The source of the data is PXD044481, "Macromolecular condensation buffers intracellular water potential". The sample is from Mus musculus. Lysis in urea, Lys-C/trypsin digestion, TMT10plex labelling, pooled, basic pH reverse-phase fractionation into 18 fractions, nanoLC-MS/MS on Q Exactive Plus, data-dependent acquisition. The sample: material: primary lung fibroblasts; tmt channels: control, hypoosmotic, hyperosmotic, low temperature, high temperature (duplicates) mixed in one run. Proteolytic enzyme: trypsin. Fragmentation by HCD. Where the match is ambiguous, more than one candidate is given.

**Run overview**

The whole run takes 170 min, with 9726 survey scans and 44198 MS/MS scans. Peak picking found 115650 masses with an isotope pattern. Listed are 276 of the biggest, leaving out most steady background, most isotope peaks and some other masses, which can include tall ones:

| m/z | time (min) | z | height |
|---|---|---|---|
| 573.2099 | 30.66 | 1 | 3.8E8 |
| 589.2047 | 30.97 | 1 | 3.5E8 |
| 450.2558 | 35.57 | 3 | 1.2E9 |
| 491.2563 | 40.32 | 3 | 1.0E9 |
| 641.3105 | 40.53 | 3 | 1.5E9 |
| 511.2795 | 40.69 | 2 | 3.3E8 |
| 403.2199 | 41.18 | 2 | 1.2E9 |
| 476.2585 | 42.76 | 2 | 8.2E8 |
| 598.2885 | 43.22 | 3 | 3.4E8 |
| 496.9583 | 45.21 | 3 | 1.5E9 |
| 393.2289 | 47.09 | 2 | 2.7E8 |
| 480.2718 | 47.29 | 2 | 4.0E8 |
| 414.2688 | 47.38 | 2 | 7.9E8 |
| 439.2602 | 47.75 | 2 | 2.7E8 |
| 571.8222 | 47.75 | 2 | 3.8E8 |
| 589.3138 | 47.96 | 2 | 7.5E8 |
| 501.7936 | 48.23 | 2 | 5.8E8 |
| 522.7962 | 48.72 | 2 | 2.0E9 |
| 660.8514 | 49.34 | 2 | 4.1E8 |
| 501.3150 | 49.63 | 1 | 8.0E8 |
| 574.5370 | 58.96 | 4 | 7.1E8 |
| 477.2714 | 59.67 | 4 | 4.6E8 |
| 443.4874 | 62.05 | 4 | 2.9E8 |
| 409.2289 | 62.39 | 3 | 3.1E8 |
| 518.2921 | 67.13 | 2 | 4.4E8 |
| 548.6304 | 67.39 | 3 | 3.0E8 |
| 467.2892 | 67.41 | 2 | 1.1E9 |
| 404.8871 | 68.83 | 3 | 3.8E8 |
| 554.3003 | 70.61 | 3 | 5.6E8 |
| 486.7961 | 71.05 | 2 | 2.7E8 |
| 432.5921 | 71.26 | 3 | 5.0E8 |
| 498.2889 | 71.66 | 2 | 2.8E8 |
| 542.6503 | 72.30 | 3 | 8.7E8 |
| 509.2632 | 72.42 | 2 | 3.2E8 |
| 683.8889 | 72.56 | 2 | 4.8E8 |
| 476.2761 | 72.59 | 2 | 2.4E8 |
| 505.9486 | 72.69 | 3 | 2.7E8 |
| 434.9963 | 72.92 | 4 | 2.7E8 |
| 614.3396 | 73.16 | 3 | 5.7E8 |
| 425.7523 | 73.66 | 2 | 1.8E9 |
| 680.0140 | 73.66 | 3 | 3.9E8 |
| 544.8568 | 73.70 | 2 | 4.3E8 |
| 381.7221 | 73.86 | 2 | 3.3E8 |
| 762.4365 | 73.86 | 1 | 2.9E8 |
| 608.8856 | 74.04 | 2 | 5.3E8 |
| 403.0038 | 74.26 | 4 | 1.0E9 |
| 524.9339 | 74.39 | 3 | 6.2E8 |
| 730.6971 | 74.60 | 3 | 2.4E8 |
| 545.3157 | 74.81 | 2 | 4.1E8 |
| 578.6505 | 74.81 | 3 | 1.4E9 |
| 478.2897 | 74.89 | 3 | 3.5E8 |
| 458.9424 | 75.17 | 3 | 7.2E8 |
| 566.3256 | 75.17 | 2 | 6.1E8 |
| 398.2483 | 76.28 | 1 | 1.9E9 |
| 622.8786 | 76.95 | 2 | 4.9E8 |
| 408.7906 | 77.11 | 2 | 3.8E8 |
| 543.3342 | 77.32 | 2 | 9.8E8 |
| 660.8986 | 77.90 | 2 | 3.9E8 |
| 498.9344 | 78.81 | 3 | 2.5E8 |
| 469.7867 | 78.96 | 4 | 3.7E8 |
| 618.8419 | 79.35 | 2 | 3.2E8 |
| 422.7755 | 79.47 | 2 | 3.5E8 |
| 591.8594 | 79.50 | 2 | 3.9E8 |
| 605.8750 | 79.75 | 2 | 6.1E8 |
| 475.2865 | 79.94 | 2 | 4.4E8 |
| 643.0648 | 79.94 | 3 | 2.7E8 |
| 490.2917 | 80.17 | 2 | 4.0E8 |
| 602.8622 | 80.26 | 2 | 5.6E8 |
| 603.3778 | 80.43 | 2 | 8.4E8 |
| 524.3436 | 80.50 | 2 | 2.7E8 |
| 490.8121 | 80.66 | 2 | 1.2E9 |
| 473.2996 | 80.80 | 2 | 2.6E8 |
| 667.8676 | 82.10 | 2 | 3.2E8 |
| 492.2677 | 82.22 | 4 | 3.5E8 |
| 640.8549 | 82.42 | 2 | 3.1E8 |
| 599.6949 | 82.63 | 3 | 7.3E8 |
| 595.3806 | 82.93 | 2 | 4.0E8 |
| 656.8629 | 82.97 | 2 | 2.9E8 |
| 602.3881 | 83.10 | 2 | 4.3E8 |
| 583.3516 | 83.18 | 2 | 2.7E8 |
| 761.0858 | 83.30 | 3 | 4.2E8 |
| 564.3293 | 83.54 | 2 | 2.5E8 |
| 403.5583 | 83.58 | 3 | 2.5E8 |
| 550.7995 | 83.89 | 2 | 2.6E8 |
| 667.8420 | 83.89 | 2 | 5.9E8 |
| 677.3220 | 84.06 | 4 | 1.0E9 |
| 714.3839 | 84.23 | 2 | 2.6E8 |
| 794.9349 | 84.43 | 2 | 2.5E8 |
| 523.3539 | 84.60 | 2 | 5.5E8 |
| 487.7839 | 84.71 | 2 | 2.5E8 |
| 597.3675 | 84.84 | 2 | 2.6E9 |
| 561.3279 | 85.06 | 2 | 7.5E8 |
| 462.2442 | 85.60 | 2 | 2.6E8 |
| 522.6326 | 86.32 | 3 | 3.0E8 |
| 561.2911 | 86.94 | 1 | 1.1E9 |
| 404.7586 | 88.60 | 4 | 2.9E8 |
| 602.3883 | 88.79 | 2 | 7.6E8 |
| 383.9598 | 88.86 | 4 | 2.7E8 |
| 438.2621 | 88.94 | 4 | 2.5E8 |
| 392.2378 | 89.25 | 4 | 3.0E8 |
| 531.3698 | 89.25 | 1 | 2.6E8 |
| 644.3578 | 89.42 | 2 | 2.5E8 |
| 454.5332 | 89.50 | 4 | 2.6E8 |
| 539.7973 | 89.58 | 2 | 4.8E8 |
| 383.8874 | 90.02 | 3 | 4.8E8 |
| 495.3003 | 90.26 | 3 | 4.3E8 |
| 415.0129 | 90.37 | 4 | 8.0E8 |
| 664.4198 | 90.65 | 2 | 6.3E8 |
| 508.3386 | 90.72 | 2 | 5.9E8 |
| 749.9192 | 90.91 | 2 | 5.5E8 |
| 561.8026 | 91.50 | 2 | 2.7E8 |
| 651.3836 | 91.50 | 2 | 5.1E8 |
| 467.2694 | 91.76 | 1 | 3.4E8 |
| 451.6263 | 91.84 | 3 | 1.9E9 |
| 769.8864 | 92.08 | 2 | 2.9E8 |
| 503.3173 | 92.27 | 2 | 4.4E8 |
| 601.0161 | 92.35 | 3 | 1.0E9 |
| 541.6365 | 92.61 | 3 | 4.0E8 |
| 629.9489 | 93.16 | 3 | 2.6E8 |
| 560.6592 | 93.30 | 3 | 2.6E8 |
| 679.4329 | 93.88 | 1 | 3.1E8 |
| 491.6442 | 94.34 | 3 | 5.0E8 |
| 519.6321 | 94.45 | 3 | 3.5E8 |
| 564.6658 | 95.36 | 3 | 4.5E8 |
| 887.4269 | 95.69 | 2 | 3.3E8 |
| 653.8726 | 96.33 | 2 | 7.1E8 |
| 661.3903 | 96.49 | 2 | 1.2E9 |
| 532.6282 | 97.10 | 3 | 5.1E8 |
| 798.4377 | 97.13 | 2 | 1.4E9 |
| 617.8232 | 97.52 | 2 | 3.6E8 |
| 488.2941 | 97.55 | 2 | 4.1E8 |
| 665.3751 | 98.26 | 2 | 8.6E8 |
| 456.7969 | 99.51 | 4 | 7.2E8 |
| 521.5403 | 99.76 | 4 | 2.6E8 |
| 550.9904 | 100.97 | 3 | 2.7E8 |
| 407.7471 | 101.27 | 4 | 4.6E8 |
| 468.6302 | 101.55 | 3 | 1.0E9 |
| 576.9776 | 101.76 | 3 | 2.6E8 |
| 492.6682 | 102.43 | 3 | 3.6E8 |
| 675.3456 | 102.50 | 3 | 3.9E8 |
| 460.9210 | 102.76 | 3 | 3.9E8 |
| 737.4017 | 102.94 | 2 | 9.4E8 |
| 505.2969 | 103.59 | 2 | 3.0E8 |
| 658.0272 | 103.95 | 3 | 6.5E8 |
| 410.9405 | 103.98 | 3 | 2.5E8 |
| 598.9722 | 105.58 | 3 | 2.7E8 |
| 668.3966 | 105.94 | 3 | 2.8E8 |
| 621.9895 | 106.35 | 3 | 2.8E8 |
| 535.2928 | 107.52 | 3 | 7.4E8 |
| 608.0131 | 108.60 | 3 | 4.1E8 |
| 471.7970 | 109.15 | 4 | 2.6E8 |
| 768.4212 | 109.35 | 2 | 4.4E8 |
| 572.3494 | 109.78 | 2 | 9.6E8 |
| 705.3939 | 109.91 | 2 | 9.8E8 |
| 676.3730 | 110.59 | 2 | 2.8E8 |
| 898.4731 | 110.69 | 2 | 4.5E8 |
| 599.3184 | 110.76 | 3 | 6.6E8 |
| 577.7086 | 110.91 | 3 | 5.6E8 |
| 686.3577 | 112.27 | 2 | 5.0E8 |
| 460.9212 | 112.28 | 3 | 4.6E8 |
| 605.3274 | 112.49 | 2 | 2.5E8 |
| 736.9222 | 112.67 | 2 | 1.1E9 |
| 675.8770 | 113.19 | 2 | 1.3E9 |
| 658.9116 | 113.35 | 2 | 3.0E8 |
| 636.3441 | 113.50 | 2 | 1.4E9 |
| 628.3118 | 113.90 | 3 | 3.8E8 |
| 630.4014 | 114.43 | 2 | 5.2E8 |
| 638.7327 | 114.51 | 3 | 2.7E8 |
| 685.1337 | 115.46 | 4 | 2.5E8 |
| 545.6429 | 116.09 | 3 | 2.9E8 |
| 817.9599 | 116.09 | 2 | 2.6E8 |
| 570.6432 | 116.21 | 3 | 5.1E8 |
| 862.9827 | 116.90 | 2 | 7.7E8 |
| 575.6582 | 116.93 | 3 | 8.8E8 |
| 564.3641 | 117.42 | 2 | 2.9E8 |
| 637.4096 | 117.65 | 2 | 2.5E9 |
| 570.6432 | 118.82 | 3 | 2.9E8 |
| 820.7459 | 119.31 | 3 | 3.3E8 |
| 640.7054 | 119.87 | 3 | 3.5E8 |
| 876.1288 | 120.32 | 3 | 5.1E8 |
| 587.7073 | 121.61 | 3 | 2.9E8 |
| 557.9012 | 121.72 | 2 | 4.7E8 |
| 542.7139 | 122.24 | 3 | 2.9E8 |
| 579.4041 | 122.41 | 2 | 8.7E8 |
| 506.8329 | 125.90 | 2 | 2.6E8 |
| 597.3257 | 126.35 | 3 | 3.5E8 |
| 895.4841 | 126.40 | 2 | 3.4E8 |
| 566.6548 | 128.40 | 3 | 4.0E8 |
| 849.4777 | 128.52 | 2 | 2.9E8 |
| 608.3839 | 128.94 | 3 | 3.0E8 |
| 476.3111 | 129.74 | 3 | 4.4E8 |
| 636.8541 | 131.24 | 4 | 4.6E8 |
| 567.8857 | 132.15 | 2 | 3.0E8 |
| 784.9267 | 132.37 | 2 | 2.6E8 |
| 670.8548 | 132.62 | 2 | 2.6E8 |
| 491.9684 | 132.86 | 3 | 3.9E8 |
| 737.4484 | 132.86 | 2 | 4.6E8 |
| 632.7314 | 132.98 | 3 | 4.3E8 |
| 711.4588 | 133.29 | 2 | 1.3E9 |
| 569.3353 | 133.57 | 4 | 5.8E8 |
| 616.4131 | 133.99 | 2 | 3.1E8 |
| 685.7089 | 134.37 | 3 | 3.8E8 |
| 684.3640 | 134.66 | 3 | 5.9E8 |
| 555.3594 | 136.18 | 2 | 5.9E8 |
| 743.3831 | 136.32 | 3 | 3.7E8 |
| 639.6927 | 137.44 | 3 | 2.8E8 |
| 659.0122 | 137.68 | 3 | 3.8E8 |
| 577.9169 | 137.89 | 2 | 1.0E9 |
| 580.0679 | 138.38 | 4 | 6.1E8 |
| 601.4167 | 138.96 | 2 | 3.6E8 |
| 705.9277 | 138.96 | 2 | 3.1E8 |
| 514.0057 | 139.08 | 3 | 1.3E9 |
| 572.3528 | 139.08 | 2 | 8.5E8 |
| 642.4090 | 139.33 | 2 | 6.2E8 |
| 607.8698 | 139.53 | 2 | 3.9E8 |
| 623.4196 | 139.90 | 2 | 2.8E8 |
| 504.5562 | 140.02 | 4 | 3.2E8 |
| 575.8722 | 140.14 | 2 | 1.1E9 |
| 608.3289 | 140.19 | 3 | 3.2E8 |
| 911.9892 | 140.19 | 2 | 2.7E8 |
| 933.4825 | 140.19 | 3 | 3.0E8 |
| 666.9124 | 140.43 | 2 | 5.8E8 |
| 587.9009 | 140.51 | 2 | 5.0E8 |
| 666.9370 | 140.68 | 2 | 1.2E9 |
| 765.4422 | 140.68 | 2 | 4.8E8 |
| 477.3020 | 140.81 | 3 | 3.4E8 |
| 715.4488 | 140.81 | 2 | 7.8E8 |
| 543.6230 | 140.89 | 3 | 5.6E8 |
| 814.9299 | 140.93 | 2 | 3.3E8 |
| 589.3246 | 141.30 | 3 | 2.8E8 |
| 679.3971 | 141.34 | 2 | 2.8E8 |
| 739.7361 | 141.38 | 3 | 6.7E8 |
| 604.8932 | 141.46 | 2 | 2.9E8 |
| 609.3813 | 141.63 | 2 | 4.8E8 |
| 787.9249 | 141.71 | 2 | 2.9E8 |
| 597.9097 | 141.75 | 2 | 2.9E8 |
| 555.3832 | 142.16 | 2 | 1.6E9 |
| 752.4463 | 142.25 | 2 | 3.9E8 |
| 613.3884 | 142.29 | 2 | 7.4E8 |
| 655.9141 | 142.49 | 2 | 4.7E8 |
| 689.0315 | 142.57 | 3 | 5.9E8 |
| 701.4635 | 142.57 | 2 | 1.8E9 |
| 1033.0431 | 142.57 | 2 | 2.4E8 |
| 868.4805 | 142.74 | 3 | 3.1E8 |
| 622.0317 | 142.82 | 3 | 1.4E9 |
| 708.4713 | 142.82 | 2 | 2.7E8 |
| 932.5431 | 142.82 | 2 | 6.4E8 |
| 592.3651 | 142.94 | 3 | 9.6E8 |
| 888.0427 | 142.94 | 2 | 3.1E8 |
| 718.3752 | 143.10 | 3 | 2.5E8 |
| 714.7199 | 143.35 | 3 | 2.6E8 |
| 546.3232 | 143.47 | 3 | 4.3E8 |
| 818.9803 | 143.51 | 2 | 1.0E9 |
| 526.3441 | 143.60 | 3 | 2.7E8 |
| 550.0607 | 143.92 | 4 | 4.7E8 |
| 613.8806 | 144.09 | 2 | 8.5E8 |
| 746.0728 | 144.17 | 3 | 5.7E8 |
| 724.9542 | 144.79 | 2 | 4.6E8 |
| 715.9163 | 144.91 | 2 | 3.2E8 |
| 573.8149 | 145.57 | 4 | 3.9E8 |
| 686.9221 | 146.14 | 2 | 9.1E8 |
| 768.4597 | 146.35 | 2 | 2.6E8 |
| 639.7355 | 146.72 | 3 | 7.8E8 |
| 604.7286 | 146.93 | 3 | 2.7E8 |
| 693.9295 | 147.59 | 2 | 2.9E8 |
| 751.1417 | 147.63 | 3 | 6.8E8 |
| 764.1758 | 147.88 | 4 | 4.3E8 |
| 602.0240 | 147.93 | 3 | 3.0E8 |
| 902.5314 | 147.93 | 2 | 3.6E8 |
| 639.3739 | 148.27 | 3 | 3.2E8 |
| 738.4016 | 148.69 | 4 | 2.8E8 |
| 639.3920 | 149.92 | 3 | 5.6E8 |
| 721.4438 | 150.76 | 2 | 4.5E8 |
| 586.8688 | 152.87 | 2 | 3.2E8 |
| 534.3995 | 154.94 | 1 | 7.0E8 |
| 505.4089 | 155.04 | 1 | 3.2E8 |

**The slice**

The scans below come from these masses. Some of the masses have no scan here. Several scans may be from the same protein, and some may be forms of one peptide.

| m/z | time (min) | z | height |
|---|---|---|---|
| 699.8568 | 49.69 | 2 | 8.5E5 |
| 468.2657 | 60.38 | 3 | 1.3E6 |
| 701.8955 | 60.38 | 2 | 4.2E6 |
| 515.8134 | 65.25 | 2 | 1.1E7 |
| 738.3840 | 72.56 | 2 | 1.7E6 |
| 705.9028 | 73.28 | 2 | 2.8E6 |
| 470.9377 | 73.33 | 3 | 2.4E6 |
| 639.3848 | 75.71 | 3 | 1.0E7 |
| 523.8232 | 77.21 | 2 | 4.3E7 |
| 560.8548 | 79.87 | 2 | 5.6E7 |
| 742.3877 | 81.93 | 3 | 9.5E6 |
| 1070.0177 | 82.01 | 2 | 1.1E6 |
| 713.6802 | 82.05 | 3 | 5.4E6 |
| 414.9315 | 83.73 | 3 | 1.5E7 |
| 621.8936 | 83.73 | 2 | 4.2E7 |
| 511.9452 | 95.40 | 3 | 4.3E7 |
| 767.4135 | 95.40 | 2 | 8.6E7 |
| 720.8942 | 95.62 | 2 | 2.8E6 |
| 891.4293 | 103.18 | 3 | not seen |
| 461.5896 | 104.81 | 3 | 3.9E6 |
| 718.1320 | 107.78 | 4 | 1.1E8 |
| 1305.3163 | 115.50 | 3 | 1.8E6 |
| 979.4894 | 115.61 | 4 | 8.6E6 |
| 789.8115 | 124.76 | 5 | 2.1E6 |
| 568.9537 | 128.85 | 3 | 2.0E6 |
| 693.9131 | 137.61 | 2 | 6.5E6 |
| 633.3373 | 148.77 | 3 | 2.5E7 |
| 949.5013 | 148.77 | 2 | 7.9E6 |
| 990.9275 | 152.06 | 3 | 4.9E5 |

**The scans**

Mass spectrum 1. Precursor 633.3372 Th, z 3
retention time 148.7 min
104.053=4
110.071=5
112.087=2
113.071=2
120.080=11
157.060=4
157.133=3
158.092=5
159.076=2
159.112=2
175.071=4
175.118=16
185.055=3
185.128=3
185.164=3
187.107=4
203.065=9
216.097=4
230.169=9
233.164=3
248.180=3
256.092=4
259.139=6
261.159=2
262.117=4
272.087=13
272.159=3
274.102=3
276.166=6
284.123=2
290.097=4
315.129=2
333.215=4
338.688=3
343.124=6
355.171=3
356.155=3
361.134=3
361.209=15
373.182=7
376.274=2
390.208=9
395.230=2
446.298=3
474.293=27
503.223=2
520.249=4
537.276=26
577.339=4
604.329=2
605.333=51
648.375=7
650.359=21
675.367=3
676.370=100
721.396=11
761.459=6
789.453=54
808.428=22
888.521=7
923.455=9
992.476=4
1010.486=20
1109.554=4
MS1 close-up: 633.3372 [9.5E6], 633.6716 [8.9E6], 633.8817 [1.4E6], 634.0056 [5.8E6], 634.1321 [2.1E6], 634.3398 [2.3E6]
Peak labels: 175.118 y1 | 276.166 y2 | 390.208 y3 | 537.276 y4 | 650.359 y5 | 721.396 y6 | 808.428 y7 | 923.455 y8 | 1010.486 y9 | 1109.554 y10 | 361.209 b1 | 474.293 b2 | 605.333 b3 | 676.370 b4 | 789.453 b5 | 888.521 b6 | 158.092 y1-NH3 | 259.139 y2-NH3 | 373.182 y3-NH3 | 520.249 y4-NH3 | 992.476 y9-H2O | 333.215 a1 | 446.298 a2 | 577.339 a3 | 648.375 a4 | 761.459 a5 | 157.133 internal-AL-CO | 159.076 internal-SA | 159.112 internal-VS-CO | 175.071 internal-SD-CO | 185.055 internal-SD-H2O | 185.128 internal-AL | 187.107 internal-VS | 203.065 internal-SD | 216.097 internal-NT | 233.164 internal-LF-CO | 256.092 internal-DSA-H2O | 261.159 internal-LF | 262.117 internal-FN | 272.087 internal-SDS-H2O | 272.159 internal-SAL | 274.102 internal-DSA | 290.097 internal-SDS | 361.134 internal-SDSA | 104.053 imm. M | 112.087 imm. R-NH3 | 120.080 imm. F | 230.169 whole tag
Suggested sequence: [+229.1629]-MLMALVSDSALFNTR (0.99)

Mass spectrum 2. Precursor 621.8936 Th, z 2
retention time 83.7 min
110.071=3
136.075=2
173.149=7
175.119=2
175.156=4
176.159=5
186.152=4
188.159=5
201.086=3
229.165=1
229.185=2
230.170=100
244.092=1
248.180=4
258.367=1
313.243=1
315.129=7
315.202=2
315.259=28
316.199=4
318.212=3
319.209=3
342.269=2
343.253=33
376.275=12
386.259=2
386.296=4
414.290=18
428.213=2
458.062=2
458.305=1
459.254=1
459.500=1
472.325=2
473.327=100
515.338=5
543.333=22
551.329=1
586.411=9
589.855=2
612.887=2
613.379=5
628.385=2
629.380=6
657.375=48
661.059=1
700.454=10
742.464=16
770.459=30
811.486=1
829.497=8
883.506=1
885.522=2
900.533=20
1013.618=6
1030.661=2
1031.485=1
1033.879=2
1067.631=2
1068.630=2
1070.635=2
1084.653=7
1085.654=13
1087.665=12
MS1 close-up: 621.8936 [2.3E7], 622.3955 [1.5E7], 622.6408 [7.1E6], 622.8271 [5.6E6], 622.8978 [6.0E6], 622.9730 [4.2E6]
Peak labels: 376.275 y1 | 473.327 y2 | 586.411 y3 | 700.454 y4 | 829.497 y5 | 900.533 y6 | 343.253 b1 | 414.290 b2 | 543.333 b3 | 657.375 b4 | 770.459 b5 | 811.486 y5-H2O | 883.506 y6-NH3 | 315.259 a1 | 386.296 a2 | 515.338 a3 | 629.380 a4 | 742.464 a5 | 612.887 parent-H2O 2+ | 613.379 parent-NH3 2+ | 201.086 internal-AE | 244.092 internal-EN | 315.129 internal-AEN | 428.213 internal-AENL | 230.170 whole tag
Suggested sequence: [+229.1629]-IAENLPK[+229.1629] (0.99)

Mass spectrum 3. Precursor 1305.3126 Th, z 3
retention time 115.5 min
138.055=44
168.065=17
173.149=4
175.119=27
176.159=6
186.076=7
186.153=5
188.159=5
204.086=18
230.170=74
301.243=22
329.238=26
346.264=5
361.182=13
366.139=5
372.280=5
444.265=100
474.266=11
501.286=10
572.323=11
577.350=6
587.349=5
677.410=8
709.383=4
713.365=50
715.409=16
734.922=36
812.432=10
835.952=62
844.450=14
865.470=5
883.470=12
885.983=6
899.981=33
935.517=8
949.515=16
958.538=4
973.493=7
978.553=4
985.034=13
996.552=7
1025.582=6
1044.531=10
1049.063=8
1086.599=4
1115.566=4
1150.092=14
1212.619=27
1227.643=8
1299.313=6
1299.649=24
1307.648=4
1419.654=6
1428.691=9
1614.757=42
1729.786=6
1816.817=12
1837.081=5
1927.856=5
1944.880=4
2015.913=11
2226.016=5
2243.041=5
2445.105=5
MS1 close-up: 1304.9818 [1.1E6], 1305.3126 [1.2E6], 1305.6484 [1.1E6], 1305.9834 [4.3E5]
Peak labels: 175.119 y1 | 361.182 y3 | 474.266 y4 | 587.349 y5 | 715.409 y6 | 844.450 y7 | 973.493 y8 | 1044.531 y9 | 1115.566 y10 | 1212.619 y11 | 1299.649 y12 | 1428.691 y13 | 1614.757 y15 | 1729.786 y16 | 1816.817 y17 | 1944.880 y18 | 2015.913 y19 | 2243.041 y21 | 2445.105 y23 | 329.238 b1 | 444.265 b2 | 501.286 b3 | 713.365 b5 | 812.432 b6 | 883.470 b7 | 996.552 b8 | 677.410 b9 2+ | 734.922 b10 2+ | 835.952 b12 2+ | 899.981 b13 2+ | 949.515 b14 2+ | 985.034 b15 2+ | 1049.063 b16 2+ | 1150.092 b18 2+ | 1307.648 b21 2+ | 1927.856 y18-NH3 | 2226.016 y21-NH3 | 978.553 b8-H2O | 301.243 a1 | 1299.313 parent-NH3 3+ | 230.170 whole tag
Suggested sequence: [+229.1629]-VDGPDVALK[+229.1629]DSDQVAQSDGEESPAAEEQLLGER isolated at M+1 (0.99)

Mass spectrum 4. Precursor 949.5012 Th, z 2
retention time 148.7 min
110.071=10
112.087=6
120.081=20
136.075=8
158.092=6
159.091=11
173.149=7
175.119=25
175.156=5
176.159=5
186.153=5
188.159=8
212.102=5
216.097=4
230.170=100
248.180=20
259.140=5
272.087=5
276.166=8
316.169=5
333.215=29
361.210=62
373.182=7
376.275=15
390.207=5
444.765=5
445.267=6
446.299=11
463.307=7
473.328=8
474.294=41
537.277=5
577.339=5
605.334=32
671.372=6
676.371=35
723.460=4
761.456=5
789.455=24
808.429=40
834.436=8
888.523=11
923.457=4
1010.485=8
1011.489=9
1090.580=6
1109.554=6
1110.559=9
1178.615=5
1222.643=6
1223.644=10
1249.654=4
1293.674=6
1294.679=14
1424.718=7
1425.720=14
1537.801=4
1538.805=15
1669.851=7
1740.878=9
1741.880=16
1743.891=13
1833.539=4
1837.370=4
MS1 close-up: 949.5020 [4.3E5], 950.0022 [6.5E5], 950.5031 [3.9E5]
The same neutral mass as scan 1, in a different charge state and at about the same time. The peaks in common include scan 1's y1, y2, y3, y4, y7, y8, y9 and y10.
Peak labels: 175.119 y1 | 276.166 y2 | 390.207 y3 | 537.277 y4 | 808.429 y7 | 923.457 y8 | 1010.485 y9 | 1109.554 y10 | 1222.643 y11 | 1293.674 y12 | 1424.718 y13 | 1537.801 y14 | 361.210 b1 | 474.294 b2 | 605.334 b3 | 676.371 b4 | 789.455 b5 | 888.523 b6 | 1090.580 b8 | 158.092 y1-NH3 | 259.140 y2-NH3 | 373.182 y3-NH3 | 333.215 a1 | 446.299 a2 | 577.339 a3 | 761.456 a5 | 216.097 internal-NT | 316.169 internal-LMA | 112.087 imm. R-NH3 | 120.081 imm. F | 230.170 whole tag | 1011.489 y9 iso1
Suggested sequence: [+229.1629]-MLMALVSDSALFNTR (0.90)

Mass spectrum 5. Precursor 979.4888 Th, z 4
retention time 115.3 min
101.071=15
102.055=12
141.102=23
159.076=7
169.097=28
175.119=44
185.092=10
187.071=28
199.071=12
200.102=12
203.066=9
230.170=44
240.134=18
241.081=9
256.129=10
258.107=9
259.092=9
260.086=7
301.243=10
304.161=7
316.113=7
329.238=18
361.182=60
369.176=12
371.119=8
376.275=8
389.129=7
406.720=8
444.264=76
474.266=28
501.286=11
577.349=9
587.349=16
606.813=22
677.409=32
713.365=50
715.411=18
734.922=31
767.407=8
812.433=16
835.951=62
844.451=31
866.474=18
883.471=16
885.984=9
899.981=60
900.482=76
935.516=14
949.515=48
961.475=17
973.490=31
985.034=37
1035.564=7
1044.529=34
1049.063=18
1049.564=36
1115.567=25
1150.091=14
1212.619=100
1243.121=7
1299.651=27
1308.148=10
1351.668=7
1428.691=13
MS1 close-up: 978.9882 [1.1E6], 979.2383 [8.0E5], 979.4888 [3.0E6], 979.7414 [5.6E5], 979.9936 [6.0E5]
Peak labels: 175.119 y1 | 304.161 y2 | 361.182 y3 | 474.266 y4 | 587.349 y5 | 715.411 y6 | 844.451 y7 | 973.490 y8 | 1044.529 y9 | 1115.567 y10 | 1212.619 y11 | 606.813 y11 2+ | 1299.651 y12 | 1428.691 y13 | 329.238 b1 | 444.264 b2 | 501.286 b3 | 713.365 b5 | 812.433 b6 | 883.471 b7 | 677.409 b9 2+ | 734.922 b10 2+ | 835.951 b12 2+ | 899.981 b13 2+ | 949.515 b14 2+ | 985.034 b15 2+ | 1049.063 b16 2+ | 1150.091 b18 2+ | 1243.121 b20 2+ | 301.243 a1 | 141.102 internal-PA-CO | 159.076 internal-GE-CO | 169.097 internal-PA | 185.092 internal-SP | 187.071 internal-GE | 200.102 internal-AQ | 203.066 internal-DS | 240.134 internal-PAA | 241.081 internal-EE-H2O | 256.129 internal-SPA | 258.107 internal-EQ | 259.092 internal-EE | 260.086 internal-SDG | 316.113 internal-GEE | 369.176 internal-GPDV | 389.129 internal-SDGE | 101.071 imm. Q | 102.055 imm. E | 230.170 whole tag | 900.482 b13 2+ iso1 | 1049.564 b16 2+ iso1
Suggested sequence: [+229.1629]-VDGPDVALK[+229.1629]DSDQVAQSDGEESPAAEEQLLGER isolated at M+2 (0.99)

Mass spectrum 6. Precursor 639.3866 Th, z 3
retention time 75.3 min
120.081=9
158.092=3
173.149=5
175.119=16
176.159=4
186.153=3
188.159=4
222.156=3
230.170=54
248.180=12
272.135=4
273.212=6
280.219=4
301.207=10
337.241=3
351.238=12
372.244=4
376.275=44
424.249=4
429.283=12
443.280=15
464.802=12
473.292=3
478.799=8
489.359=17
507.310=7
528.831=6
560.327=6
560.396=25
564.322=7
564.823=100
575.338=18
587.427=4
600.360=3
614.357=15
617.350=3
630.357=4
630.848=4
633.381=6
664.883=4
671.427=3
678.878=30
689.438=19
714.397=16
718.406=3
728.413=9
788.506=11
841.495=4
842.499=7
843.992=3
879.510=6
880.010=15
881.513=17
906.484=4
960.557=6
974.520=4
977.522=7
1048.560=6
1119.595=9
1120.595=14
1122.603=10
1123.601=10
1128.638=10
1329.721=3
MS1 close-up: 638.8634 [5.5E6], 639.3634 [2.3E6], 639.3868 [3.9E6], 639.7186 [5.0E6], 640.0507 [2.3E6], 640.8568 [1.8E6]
Peak labels: 376.275 y1 | 489.359 y2 | 560.396 y3 | 689.438 y4 | 788.506 y5 | 960.557 y7 | 1329.721 y12 | 587.427 b1 | 351.238 b3 2+ | 443.280 b5 2+ | 478.799 b6 2+ | 507.310 b7 2+ | 1128.638 b8 | 564.823 b8 2+ | 614.357 b9 2+ | 678.878 b10 2+ | 714.397 b11 2+ | 671.427 y4-H2O | 633.381 parent-H2O 3+ | 230.170 whole tag
Suggested sequence: [+229.1629]-K[+229.1629]GGPSAGDVEAIK[+229.1629] (0.99)

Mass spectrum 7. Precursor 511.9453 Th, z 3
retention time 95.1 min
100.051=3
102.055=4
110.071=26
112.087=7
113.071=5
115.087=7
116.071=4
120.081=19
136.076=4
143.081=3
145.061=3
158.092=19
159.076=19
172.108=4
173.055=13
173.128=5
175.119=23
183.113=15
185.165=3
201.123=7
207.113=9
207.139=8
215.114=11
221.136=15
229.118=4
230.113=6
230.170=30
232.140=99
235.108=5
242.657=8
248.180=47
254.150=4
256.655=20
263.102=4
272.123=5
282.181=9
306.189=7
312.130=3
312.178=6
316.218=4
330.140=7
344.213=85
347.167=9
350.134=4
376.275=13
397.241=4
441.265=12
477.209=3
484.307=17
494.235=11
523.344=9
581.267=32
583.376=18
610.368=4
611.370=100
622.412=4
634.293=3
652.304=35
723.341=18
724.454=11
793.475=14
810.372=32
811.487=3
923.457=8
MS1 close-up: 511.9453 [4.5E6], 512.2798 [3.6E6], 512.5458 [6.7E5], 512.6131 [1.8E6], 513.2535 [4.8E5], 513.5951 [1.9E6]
Peak labels: 175.119 y1 | 232.140 y2 | 347.167 y3 | 494.235 y4 | 581.267 y5 | 652.304 y6 | 723.341 y7 | 810.372 y8 | 923.457 y9 | 344.213 b1 | 441.265 b2 | 611.370 b4 | 724.454 b5 | 811.487 b6 | 158.092 y1-NH3 | 215.114 y2-NH3 | 330.140 y3-NH3 | 477.209 y4-NH3 | 634.293 y6-H2O | 793.475 b6-H2O | 316.218 a1 | 484.307 a3 | 583.376 a4 | 115.087 internal-AA-CO | 143.081 internal-AA | 145.061 internal-DG-CO | 159.076 internal-SA | 173.055 internal-DG | 173.128 internal-LS-CO | 183.113 internal-LS-H2O | 201.123 internal-LS | 207.113 internal-SF-CO | 230.113 internal-SAA | 235.108 internal-SF | 263.102 internal-FD | 350.134 internal-SFD | 112.087 imm. R-NH3 | 120.081 imm. F | 230.170 whole tag
Suggested sequence: [+229.1629]-NPAVLSAASFDGR (0.99)

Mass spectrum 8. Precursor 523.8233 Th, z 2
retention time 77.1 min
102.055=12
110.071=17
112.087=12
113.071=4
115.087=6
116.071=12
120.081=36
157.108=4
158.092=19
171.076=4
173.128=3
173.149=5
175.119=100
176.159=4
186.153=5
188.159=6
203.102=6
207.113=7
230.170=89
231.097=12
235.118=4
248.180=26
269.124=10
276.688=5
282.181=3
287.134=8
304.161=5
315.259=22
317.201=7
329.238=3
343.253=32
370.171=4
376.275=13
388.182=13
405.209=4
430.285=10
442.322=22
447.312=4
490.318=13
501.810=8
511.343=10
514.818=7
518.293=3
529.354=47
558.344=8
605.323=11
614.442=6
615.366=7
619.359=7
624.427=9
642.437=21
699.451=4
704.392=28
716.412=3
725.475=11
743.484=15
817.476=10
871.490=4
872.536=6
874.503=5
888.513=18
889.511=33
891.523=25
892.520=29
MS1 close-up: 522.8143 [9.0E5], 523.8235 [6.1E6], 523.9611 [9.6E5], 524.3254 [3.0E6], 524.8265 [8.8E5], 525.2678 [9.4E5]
Peak labels: 175.119 y1 | 304.161 y2 | 405.209 y3 | 518.293 y4 | 605.323 y5 | 704.392 y6 | 343.253 b1 | 442.322 b2 | 529.354 b3 | 642.437 b4 | 743.484 b5 | 157.108 y1-H2O | 158.092 y1-NH3 | 287.134 y2-NH3 | 388.182 y3-NH3 | 511.343 b3-H2O | 624.427 b4-H2O | 725.475 b5-H2O | 315.259 a1 | 614.442 a4 | 514.818 parent-H2O 2+ | 203.102 internal-TE-CO | 231.097 internal-TE | 102.055 imm. E | 112.087 imm. R-NH3 | 230.170 whole tag
Suggested sequence: [+229.1629]-IVSITER (0.80); or [+229.1629]-LVSLTER (0.15)
The I/L forms fit the peaks equally well.
Looks chimeric with: [+229.1629]-SLQGTSFENK[+229.1629]/3 at m/z 523.63, with 376.275 y1 | 430.285 b2 | 490.318 y2 | 558.344 b3 | 615.366 b4 | 619.359 y3 | 716.412 b5

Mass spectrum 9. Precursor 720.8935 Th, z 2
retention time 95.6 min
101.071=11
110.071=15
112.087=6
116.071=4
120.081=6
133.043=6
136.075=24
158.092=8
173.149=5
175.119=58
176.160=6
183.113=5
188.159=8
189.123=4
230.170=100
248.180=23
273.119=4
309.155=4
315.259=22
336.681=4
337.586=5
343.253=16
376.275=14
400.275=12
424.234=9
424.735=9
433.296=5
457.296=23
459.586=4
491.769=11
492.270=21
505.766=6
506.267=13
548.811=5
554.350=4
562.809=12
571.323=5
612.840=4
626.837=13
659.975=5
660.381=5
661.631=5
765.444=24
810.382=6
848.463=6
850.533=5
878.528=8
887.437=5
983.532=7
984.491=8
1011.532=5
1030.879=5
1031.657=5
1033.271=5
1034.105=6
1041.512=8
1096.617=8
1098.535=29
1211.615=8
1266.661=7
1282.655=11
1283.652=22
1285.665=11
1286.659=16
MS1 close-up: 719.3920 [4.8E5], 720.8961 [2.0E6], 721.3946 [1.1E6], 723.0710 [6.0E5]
Peak labels: 175.119 y1 | 887.437 y7 | 984.491 y8 | 1041.512 y9 | 1098.535 y10 | 343.253 b1 | 400.275 b2 | 457.296 b3 | 554.350 b4 | 765.444 b6 | 878.528 b7 | 1266.661 b10 | 158.092 y1-NH3 | 273.119 y2-NH3 | 315.259 a1 | 850.533 a7 | 309.155 internal-PPN | 112.087 imm. R-NH3 | 133.043 imm. C(cam) | 230.170 whole tag
Suggested sequence: [+229.1629]-IGGPPNIC[+57.0215]LDR (0.99)

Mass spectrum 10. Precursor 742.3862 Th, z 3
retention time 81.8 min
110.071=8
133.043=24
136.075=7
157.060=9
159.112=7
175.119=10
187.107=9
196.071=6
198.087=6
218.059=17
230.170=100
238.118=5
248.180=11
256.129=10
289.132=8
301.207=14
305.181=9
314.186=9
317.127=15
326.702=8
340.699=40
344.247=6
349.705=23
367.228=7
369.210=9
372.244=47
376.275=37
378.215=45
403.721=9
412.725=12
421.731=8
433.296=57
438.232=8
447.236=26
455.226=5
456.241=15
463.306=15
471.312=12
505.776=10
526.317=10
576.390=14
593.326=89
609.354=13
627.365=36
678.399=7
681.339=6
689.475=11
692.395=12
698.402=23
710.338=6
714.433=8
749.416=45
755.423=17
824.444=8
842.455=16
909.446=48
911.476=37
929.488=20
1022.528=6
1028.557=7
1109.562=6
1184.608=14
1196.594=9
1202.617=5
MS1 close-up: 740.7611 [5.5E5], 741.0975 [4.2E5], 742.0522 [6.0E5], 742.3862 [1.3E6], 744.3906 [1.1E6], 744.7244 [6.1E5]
Peak labels: 376.275 y1 | 433.296 y2 | 593.326 y3 | 692.395 y4 | 749.416 y5 | 909.446 y6 | 455.226 y6 2+ | 1022.528 y7 | 1109.562 y8 | 1196.594 y9 | 301.207 b1 | 372.244 b2 | 526.317 b4 | 627.365 b5 | 698.402 b6 | 755.423 b7 | 842.455 b8 | 929.488 b9 | 1028.557 b10 | 1202.617 b12 | 609.354 b5-H2O | 824.444 b8-H2O | 911.476 b9-H2O | 1184.608 b12-H2O | 344.247 a2 | 159.112 internal-SV-CO | 187.107 internal-SV | 218.059 internal-C[+57.0215]G | 238.118 internal-PGT-H2O | 256.129 internal-PGT | 317.127 internal-C[+57.0215]GV | 133.043 imm. C(cam) | 230.170 whole tag
Suggested sequence: [+229.1629]-AAPGTAGSSVSSIC[+57.0215]GVC[+57.0215]GK[+229.1629] isolated at M+1 (0.99)

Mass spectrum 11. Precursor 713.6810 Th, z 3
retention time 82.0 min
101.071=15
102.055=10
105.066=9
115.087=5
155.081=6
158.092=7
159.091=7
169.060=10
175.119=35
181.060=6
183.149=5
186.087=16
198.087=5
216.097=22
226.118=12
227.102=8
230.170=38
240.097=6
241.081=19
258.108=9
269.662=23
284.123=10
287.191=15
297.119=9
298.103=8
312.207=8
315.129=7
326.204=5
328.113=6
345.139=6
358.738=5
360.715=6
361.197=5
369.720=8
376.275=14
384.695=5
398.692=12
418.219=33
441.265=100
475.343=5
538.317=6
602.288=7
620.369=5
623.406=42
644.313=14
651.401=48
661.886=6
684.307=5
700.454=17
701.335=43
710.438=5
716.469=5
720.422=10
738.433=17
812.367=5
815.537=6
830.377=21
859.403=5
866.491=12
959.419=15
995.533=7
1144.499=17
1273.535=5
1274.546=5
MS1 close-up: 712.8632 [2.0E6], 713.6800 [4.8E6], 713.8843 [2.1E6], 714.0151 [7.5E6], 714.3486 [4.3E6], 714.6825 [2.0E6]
Peak labels: 175.119 y1 | 361.197 y2 | 418.219 y3 | 644.313 y5 | 701.335 y6 | 830.377 y7 | 959.419 y8 | 1144.499 y10 | 1273.535 y11 | 287.191 b1 | 441.265 b3 | 538.317 b4 | 651.401 b5 | 738.433 b6 | 866.491 b7 | 995.533 b8 | 158.092 y1-NH3 | 684.307 y6-NH3 | 812.367 y7-H2O | 720.422 b6-H2O | 623.406 a5 | 710.438 a6 | 155.081 internal-PG | 186.087 internal-GQ | 198.087 internal-SQ-H2O | 216.097 internal-SQ | 227.102 internal-PE | 240.097 internal-QE-H2O | 258.108 internal-QE | 284.123 internal-EGP | 297.119 internal-QEG-H2O | 315.129 internal-QEG | 345.139 internal-SQE | 101.071 imm. Q | 102.055 imm. E | 159.091 imm. W | 230.170 whole tag | 1274.546 y11 iso1
Suggested sequence: [+229.1629]-GPGPISQEGQEEGPEGWR (0.99)

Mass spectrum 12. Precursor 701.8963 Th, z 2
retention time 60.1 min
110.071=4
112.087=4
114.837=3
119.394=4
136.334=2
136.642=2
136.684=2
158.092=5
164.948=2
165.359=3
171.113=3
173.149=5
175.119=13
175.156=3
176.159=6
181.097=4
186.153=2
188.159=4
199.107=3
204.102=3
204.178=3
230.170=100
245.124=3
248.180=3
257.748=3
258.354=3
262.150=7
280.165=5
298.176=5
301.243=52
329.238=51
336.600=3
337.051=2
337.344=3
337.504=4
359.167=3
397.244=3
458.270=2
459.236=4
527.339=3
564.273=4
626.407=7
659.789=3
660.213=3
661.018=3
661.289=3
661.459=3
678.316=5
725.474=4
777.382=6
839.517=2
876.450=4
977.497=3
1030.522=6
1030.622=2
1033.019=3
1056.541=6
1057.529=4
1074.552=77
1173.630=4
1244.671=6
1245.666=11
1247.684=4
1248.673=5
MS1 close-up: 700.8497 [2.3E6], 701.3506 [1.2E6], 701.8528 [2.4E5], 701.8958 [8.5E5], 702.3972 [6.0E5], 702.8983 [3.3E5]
Peak labels: 175.119 y1 | 262.150 y2 | 564.273 y5 | 678.316 y6 | 777.382 y7 | 876.450 y8 | 977.497 y9 | 1074.552 y10 | 329.238 b1 | 527.339 b3 | 626.407 b4 | 725.474 b5 | 839.517 b6 | 158.092 y1-NH3 | 245.124 y2-NH3 | 359.167 y3-NH3 | 661.289 y6-NH3 | 1056.541 y10-H2O | 1057.529 y10-NH3 | 301.243 a1 | 171.113 internal-PT-CO | 181.097 internal-PT-H2O | 199.107 internal-PT | 280.165 internal-PTV-H2O | 298.176 internal-PTV | 397.244 internal-PTVV | 112.087 imm. R-NH3 | 230.170 whole tag
Suggested sequence: [+229.1629]-VPTVVNSTNSR (0.99)

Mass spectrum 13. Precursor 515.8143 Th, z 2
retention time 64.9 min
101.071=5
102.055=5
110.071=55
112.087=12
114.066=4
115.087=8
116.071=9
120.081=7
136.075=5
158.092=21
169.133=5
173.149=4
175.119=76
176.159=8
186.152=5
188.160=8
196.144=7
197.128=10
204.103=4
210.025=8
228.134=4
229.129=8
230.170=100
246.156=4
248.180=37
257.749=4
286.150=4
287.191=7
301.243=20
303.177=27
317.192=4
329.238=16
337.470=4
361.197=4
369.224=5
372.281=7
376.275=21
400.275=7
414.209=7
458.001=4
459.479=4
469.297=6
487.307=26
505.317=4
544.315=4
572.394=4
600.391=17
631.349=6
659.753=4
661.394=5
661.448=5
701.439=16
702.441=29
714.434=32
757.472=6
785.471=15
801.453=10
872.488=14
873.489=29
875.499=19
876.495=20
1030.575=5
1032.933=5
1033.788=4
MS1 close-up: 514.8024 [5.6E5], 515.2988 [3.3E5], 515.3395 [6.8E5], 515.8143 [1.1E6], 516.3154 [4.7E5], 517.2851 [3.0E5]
Peak labels: 175.119 y1 | 246.156 y2 | 317.192 y3 | 544.315 y5 | 631.349 y6 | 287.191 b1 | 400.275 b2 | 487.307 b3 | 600.391 b4 | 714.434 b5 | 785.471 b6 | 158.092 y1-NH3 | 229.129 y2-NH3 | 414.209 y4-NH3 | 469.297 b3-H2O | 372.281 a2 | 572.394 a4 | 757.472 a6 | 112.087 imm. R-NH3 | 230.170 whole tag
Suggested sequence: [+229.1629]-GLSLNAAR (0.99)

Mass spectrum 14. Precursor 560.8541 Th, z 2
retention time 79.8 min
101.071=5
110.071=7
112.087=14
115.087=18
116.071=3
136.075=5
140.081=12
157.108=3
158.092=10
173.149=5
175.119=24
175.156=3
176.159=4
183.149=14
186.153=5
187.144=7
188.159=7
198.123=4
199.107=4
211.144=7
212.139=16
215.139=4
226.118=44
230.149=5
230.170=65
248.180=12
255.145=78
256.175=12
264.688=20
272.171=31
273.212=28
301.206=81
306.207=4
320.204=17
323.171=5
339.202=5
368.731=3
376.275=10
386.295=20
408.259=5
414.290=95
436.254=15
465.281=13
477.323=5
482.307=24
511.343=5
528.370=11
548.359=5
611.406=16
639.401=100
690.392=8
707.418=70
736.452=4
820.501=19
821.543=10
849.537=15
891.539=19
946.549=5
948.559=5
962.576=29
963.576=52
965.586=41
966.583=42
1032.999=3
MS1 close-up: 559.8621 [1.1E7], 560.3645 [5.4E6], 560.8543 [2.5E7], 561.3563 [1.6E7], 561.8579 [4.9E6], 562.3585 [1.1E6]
Peak labels: 175.119 y1 | 272.171 y2 | 482.307 y4 | 707.418 y6 | 820.501 y7 | 301.206 b1 | 414.290 b2 | 511.343 b3 | 639.401 b4 | 736.452 b5 | 849.537 b6 | 157.108 y1-H2O | 158.092 y1-NH3 | 255.145 y2-NH3 | 465.281 y4-NH3 | 690.392 y6-NH3 | 273.212 a1 | 386.295 a2 | 611.406 a4 | 821.543 a6 | 183.149 internal-LP-CO | 198.123 internal-PQ-CO | 211.144 internal-LP | 226.118 internal-PQ | 323.171 internal-PQP | 339.202 internal-LPQ | 436.254 internal-LPQP | 101.071 imm. Q | 112.087 imm. R-NH3 | 230.170 whole tag
Suggested sequence: [+229.1629]-ALPQPLPR (0.99)

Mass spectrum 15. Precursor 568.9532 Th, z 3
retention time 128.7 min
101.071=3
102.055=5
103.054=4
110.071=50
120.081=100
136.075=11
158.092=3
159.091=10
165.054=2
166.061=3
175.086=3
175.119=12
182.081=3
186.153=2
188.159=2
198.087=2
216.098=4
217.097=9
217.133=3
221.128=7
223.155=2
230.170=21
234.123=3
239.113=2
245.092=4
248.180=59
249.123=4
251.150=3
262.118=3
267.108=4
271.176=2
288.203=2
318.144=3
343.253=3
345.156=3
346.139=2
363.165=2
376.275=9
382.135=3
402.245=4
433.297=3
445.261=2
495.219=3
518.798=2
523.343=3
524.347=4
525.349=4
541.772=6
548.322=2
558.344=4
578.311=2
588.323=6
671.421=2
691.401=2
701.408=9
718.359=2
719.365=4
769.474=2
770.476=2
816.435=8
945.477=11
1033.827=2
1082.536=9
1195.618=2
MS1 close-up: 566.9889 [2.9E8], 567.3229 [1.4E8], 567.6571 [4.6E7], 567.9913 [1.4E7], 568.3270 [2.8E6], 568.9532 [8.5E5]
Peak labels: none made
Suggested sequence: no confident match

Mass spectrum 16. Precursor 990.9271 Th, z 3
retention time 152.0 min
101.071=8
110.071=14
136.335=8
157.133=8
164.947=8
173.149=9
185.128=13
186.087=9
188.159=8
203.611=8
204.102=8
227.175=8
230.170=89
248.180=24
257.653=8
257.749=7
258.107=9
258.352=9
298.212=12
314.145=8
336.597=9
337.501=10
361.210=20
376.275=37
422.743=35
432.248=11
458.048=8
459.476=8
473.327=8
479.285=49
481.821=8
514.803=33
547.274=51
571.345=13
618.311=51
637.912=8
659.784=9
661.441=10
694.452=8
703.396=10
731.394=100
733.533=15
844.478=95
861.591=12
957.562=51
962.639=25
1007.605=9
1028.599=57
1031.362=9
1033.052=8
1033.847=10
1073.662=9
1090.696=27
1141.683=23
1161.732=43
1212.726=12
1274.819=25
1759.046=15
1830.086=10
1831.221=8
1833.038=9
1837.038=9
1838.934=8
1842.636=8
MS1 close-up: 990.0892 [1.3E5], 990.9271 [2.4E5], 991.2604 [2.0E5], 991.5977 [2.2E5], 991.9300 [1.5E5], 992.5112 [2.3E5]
Peak labels: 376.275 y1 | 733.533 y2 | 861.591 y3 | 962.639 y4 | 481.821 y4 2+ | 1090.696 y5 | 1161.732 y6 | 1274.819 y7 | 637.912 y7 2+ | 694.452 y8 2+ | 1759.046 y12 | 1830.086 y13 | 1007.605 y15 2+ | 361.210 b1 | 432.248 b2 | 547.274 b3 | 618.311 b4 | 731.394 b5 | 844.478 b6 | 957.562 b7 | 1028.599 b8 | 1141.683 b9 | 1212.726 b10 | 1073.662 y5-NH3 | 703.396 a5 | 157.133 internal-AI-CO | 185.128 internal-AI | 186.087 internal-GQ | 227.175 internal-II | 258.107 internal-QE | 298.212 internal-AII | 314.145 internal-AGGQ | 101.071 imm. Q | 230.170 whole tag
Suggested sequence: [+229.1629]-MADAIILAIAGGQELLAQTQK[+229.1629]K[+229.1629] (0.99)

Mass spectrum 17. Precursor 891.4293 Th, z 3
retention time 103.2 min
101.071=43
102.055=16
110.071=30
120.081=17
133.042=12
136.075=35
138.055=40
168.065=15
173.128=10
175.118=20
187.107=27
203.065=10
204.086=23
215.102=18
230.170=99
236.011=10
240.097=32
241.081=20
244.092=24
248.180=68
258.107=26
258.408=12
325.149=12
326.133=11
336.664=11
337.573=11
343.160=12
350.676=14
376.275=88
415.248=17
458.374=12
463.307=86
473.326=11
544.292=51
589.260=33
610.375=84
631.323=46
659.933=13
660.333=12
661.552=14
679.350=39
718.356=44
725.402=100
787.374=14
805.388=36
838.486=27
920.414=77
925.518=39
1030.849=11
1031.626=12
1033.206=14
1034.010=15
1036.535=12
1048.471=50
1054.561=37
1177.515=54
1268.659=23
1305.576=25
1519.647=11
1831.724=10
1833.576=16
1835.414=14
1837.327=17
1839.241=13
Peak labels: 376.275 y1 | 463.307 y2 | 610.375 y3 | 725.402 y4 | 838.486 y5 | 925.518 y6 | 1054.561 y7 | 1268.659 y9 | 415.248 b2 | 544.292 b3 | 631.323 b4 | 718.356 b5 | 805.388 b6 | 920.414 b7 | 1048.471 b8 | 1177.515 b9 | 1305.576 b10 | 787.374 b6-H2O | 187.107 internal-VD-CO | 203.065 internal-SD | 215.102 internal-VD | 240.097 internal-QE-H2O | 244.092 internal-DQ | 258.107 internal-QE | 343.160 internal-QVD | 101.071 imm. Q | 102.055 imm. E | 120.081 imm. F | 230.170 whole tag
Suggested sequence: [+229.1629]-GQESSSDQEQVDVESIDFSK[+229.1629] (0.90)

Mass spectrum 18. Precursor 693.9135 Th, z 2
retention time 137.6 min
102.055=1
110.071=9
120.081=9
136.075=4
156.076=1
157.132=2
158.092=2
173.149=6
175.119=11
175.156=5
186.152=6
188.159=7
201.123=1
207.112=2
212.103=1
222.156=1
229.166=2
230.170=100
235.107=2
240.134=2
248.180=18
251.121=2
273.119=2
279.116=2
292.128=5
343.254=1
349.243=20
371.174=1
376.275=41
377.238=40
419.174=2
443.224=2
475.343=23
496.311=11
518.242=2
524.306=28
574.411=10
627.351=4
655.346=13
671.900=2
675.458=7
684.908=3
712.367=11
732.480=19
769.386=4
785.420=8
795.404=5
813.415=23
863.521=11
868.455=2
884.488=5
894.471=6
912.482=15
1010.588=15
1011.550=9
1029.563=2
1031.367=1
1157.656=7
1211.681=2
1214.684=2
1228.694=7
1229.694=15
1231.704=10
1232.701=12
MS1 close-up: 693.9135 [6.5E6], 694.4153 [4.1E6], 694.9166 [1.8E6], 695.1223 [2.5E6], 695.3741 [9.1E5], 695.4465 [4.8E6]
Peak labels: 376.275 y1 | 475.343 y2 | 574.411 y3 | 675.458 y4 | 732.480 y5 | 863.521 y6 | 1010.588 y7 | 377.238 b1 | 524.306 b2 | 655.346 b3 | 712.367 b4 | 813.415 b5 | 912.482 b6 | 1011.550 b7 | 795.404 b5-H2O | 894.471 b6-H2O | 349.243 a1 | 496.311 a2 | 627.351 a3 | 785.420 a5 | 884.488 a6 | 684.908 parent-H2O 2+ | 201.123 internal-TV | 251.121 internal-FM-CO | 279.116 internal-FM | 120.081 imm. F | 230.170 whole tag
Suggested sequence: [+229.1629]-FFMGTVVK[+229.1629] (0.99)

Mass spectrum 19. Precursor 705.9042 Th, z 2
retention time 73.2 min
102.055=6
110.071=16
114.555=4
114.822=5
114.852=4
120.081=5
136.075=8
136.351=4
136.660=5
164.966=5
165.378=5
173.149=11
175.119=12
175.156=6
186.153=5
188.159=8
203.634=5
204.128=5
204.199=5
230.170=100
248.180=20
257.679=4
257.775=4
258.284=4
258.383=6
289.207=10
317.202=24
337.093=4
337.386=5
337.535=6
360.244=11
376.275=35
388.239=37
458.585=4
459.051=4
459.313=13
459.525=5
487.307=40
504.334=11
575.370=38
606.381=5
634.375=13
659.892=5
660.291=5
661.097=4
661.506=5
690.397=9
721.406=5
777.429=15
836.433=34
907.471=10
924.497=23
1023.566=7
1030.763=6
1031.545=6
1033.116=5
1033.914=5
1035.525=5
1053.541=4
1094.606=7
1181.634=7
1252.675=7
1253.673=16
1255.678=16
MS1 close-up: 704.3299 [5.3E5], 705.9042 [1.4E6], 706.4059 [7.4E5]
Peak labels: 376.275 y1 | 504.334 y2 | 575.370 y3 | 690.397 y4 | 777.429 y5 | 924.497 y6 | 1023.566 y7 | 1094.606 y8 | 317.202 b1 | 388.239 b2 | 487.307 b3 | 634.375 b4 | 721.406 b5 | 836.433 b6 | 907.471 b7 | 1035.525 b8 | 289.207 a1 | 360.244 a2 | 459.313 a3 | 606.381 a4 | 120.081 imm. F | 230.170 whole tag
Suggested sequence: [+229.1629]-SAVFSDAQK[+229.1629] (0.99)

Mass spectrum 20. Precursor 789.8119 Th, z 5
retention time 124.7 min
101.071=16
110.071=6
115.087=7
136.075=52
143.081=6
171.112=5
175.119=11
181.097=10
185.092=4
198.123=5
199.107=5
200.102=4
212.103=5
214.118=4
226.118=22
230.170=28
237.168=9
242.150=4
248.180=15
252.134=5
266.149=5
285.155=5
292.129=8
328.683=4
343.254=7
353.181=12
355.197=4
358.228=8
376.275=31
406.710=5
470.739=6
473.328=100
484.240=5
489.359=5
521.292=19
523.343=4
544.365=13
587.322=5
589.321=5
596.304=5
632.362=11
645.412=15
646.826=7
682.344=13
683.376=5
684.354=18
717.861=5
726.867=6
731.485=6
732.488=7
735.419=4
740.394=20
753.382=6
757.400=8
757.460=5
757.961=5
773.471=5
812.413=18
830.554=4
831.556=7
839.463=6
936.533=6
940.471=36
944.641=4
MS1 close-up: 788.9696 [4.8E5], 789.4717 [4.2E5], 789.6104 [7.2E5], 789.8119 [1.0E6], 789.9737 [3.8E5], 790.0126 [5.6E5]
Peak labels: 376.275 y1 | 473.328 y2 | 237.168 y2 2+ | 544.365 y3 | 645.412 y4 | 773.471 y5 | 936.533 y6 | 358.228 b1 | 521.292 b2 | 684.354 b3 | 812.413 b4 | 940.471 b5 | 115.087 internal-AA-CO | 143.081 internal-AA | 171.112 internal-AV | 181.097 internal-PT-H2O | 185.092 internal-PS | 198.123 internal-QP-CO | 199.107 internal-PT | 200.102 internal-AQ | 214.118 internal-AAA | 226.118 internal-QP | 242.150 internal-AAV | 285.155 internal-AAAA | 292.129 internal-YQ | 355.197 internal-PSVA | 484.240 internal-PSVAE | 101.071 imm. Q | 136.075 imm. Y | 230.170 whole tag
Suggested sequence: [+229.1629]-QYYQQPTATAAAVAAAAQPQPSVAETYYQTAPK[+229.1629] isolated at M+2 (0.90)

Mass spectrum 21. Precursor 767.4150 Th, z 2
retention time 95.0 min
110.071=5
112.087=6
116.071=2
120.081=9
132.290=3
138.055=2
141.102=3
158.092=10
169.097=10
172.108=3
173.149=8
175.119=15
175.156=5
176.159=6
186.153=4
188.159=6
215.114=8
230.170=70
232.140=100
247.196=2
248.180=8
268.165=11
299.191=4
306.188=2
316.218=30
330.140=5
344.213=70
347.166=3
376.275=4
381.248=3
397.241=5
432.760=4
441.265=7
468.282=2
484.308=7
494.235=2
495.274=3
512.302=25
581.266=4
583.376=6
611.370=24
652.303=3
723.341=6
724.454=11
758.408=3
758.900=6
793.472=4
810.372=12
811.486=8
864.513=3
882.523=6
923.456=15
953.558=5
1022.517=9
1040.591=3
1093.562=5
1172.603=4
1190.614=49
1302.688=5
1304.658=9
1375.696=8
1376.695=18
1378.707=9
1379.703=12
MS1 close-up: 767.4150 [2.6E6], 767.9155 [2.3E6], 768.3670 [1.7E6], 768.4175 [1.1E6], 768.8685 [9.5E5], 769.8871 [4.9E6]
Same neutral mass as scan 7, at another charge and at about the same time. The peaks in common include that scan's y2, y3, y4, y5, y6, y7, y8 and y9.
Peak labels: 175.119 y1 | 232.140 y2 | 347.166 y3 | 494.235 y4 | 581.266 y5 | 652.303 y6 | 723.341 y7 | 810.372 y8 | 923.456 y9 | 1022.517 y10 | 1093.562 y11 | 1190.614 y12 | 344.213 b1 | 441.265 b2 | 512.302 b3 | 611.370 b4 | 724.454 b5 | 811.486 b6 | 882.523 b7 | 953.558 b8 | 1040.591 b9 | 1302.688 b11 | 158.092 y1-NH3 | 215.114 y2-NH3 | 330.140 y3-NH3 | 1172.603 y12-H2O | 495.274 b3-NH3 | 793.472 b6-H2O | 864.513 b7-H2O | 316.218 a1 | 484.308 a3 | 583.376 a4 | 758.408 parent-H2O 2+ | 758.900 parent-NH3 2+ | 141.102 internal-PA-CO | 169.097 internal-PA | 268.165 internal-PAV | 381.248 internal-PAVL | 468.282 internal-PAVLS | 112.087 imm. R-NH3 | 120.081 imm. F | 230.170 whole tag
Suggested sequence: [+229.1629]-NPAVLSAASFDGR (0.99)

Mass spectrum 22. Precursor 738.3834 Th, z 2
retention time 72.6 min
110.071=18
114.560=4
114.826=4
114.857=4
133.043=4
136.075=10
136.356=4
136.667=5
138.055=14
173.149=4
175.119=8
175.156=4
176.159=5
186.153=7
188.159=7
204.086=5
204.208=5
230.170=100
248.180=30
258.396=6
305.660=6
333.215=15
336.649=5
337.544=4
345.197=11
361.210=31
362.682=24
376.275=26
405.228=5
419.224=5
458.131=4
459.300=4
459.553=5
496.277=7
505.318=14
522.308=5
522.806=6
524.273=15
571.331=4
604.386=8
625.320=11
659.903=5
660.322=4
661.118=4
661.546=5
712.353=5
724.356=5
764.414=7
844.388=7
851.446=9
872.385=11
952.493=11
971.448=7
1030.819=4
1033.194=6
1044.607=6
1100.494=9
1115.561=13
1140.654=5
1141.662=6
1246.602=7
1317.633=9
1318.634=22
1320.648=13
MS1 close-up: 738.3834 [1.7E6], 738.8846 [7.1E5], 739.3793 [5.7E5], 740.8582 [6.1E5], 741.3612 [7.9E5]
Peak labels: 376.275 y1 | 505.318 y2 | 604.386 y3 | 764.414 y4 | 851.446 y5 | 952.493 y6 | 1115.561 y7 | 361.210 b1 | 524.273 b2 | 625.320 b3 | 712.353 b4 | 872.385 b5 | 971.448 b6 | 1100.494 b7 | 333.215 a1 | 496.277 a2 | 844.388 a5 | 133.043 imm. C(cam) | 136.075 imm. Y | 230.170 whole tag
Suggested sequence: [+229.1629]-MYTSC[+57.0215]VEK[+229.1629] (0.99)

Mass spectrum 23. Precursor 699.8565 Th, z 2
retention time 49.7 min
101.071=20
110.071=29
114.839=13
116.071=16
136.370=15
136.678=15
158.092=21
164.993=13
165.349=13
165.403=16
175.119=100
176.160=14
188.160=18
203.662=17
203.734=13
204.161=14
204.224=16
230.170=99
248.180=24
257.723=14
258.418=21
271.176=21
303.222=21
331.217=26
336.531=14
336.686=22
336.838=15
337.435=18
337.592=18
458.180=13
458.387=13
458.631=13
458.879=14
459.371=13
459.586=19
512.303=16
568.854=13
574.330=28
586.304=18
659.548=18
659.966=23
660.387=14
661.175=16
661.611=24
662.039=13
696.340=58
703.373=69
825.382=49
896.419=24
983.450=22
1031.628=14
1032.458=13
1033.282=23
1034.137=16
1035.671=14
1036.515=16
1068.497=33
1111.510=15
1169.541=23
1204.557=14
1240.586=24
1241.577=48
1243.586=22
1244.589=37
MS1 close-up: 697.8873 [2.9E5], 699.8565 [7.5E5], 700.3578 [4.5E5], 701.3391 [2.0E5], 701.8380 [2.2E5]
Peak labels: 175.119 y1 | 574.330 y5 | 703.373 y6 | 1068.497 y9 | 331.217 b1 | 696.340 b4 | 825.382 b5 | 896.419 b6 | 983.450 b7 | 1111.510 b8 | 158.092 y1-NH3 | 271.176 y2-NH3 | 303.222 a1 | 101.071 imm. Q | 230.170 whole tag
Suggested sequence: [+229.1629]-TYSDEASQLR (0.99)

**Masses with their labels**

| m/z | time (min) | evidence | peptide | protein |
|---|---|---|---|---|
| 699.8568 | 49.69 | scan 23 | [+229.1629]-TYSDEASQLR | Rab11fip5 |
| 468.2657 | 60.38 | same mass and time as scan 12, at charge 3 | [+229.1629]-VPTVVNSTNSR | Micall2 |
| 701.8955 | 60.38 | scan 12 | [+229.1629]-VPTVVNSTNSR | Micall2 |
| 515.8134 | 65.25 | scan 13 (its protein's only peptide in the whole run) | [+229.1629]-GLSLNAAR | Slc12a7 (rests on one peptide) |
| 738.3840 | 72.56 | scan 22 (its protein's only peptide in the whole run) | [+229.1629]-MYTSC[+57.0215]VEK[+229.1629] | Uqcc1 (rests on one peptide) |
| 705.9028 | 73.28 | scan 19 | [+229.1629]-SAVFSDAQK[+229.1629] | Champ1 |
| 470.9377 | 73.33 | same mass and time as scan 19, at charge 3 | [+229.1629]-SAVFSDAQK[+229.1629] | Champ1 |
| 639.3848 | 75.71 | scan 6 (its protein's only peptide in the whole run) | [+229.1629]-K[+229.1629]GGPSAGDVEAIK[+229.1629] | Snrpa1 (rests on one peptide) |
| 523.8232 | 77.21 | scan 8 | [+229.1629]-IVSITER (I or L uncertain) | Zfr (or a close relative) |
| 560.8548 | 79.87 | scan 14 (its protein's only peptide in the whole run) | [+229.1629]-ALPQPLPR | Ado (rests on one peptide) |
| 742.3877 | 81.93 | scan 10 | [+229.1629]-AAPGTAGSSVSSIC[+57.0215]GVC[+57.0215]GK[+229.1629] isolated at M+1 | Micall2 |
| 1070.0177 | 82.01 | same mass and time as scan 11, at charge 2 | [+229.1629]-GPGPISQEGQEEGPEGWR | Micall2 |
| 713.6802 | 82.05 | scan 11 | [+229.1629]-GPGPISQEGQEEGPEGWR | Micall2 |
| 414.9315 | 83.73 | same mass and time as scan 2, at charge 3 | [+229.1629]-IAENLPK[+229.1629] | Zfr |
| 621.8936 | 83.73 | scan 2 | [+229.1629]-IAENLPK[+229.1629] | Zfr |
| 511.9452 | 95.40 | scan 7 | [+229.1629]-NPAVLSAASFDGR | Sec31a |
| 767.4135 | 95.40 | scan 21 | [+229.1629]-NPAVLSAASFDGR | Sec31a |
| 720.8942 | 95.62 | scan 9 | [+229.1629]-IGGPPNIC[+57.0215]LDR | Stat3 |
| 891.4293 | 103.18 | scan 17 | [+229.1629]-GQESSSDQEQVDVESIDFSK[+229.1629] | Champ1 |
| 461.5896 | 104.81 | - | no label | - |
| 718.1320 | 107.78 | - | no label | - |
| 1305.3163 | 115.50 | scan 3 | [+229.1629]-VDGPDVALK[+229.1629]DSDQVAQSDGEESPAAEEQLLGER isolated at M+1 | Sec31a |
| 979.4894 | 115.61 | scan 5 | [+229.1629]-VDGPDVALK[+229.1629]DSDQVAQSDGEESPAAEEQLLGER isolated at M+2 | Sec31a |
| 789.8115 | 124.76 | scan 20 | [+229.1629]-QYYQQPTATAAAVAAAAQPQPSVAETYYQTAPK[+229.1629] isolated at M+2 | Zfr |
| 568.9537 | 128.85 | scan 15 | no label | - |
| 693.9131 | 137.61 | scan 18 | [+229.1629]-FFMGTVVK[+229.1629] | Pla2g4a |
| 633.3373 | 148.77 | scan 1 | [+229.1629]-MLMALVSDSALFNTR | Pla2g4a |
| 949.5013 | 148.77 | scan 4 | [+229.1629]-MLMALVSDSALFNTR | Pla2g4a |
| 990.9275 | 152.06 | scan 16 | [+229.1629]-MADAIILAIAGGQELLAQTQK[+229.1629]K[+229.1629] | Sec31a |

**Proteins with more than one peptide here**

- Scans 1, 4 and 18: 2 peptides of Cytosolic phospholipase A2 (Pla2g4a, P47713). These scans cover residues 372-379 and 468-482 of its 748 residues.
- Scans 2, 8 and 20: 3 peptides of Zinc finger RNA-binding protein (Zfr, O88532). These scans cover residues 159-191, 747-753 and 824-830 of its 1074 residues. 1 of the peptides could also come from a close relative.
- Scans 3, 5, 7, 16 and 21: 3 peptides of Protein transport protein Sec31A (Sec31a, Q3UPL0). These scans cover residues 315-327, 510-542 and 594-615 of its 1230 residues.
- Scans 10, 11 and 12: 3 peptides of MICAL-like protein 2 (Micall2, Q3TN34). These scans cover residues 175-193, 502-512 and 680-697 of its 1009 residues.
- Scans 17 and 19: 2 peptides of Chromosome alignment-maintaining phosphoprotein 1 (Champ1, Q8K327). These scans cover residues 556-564 and 638-657 of its 802 residues.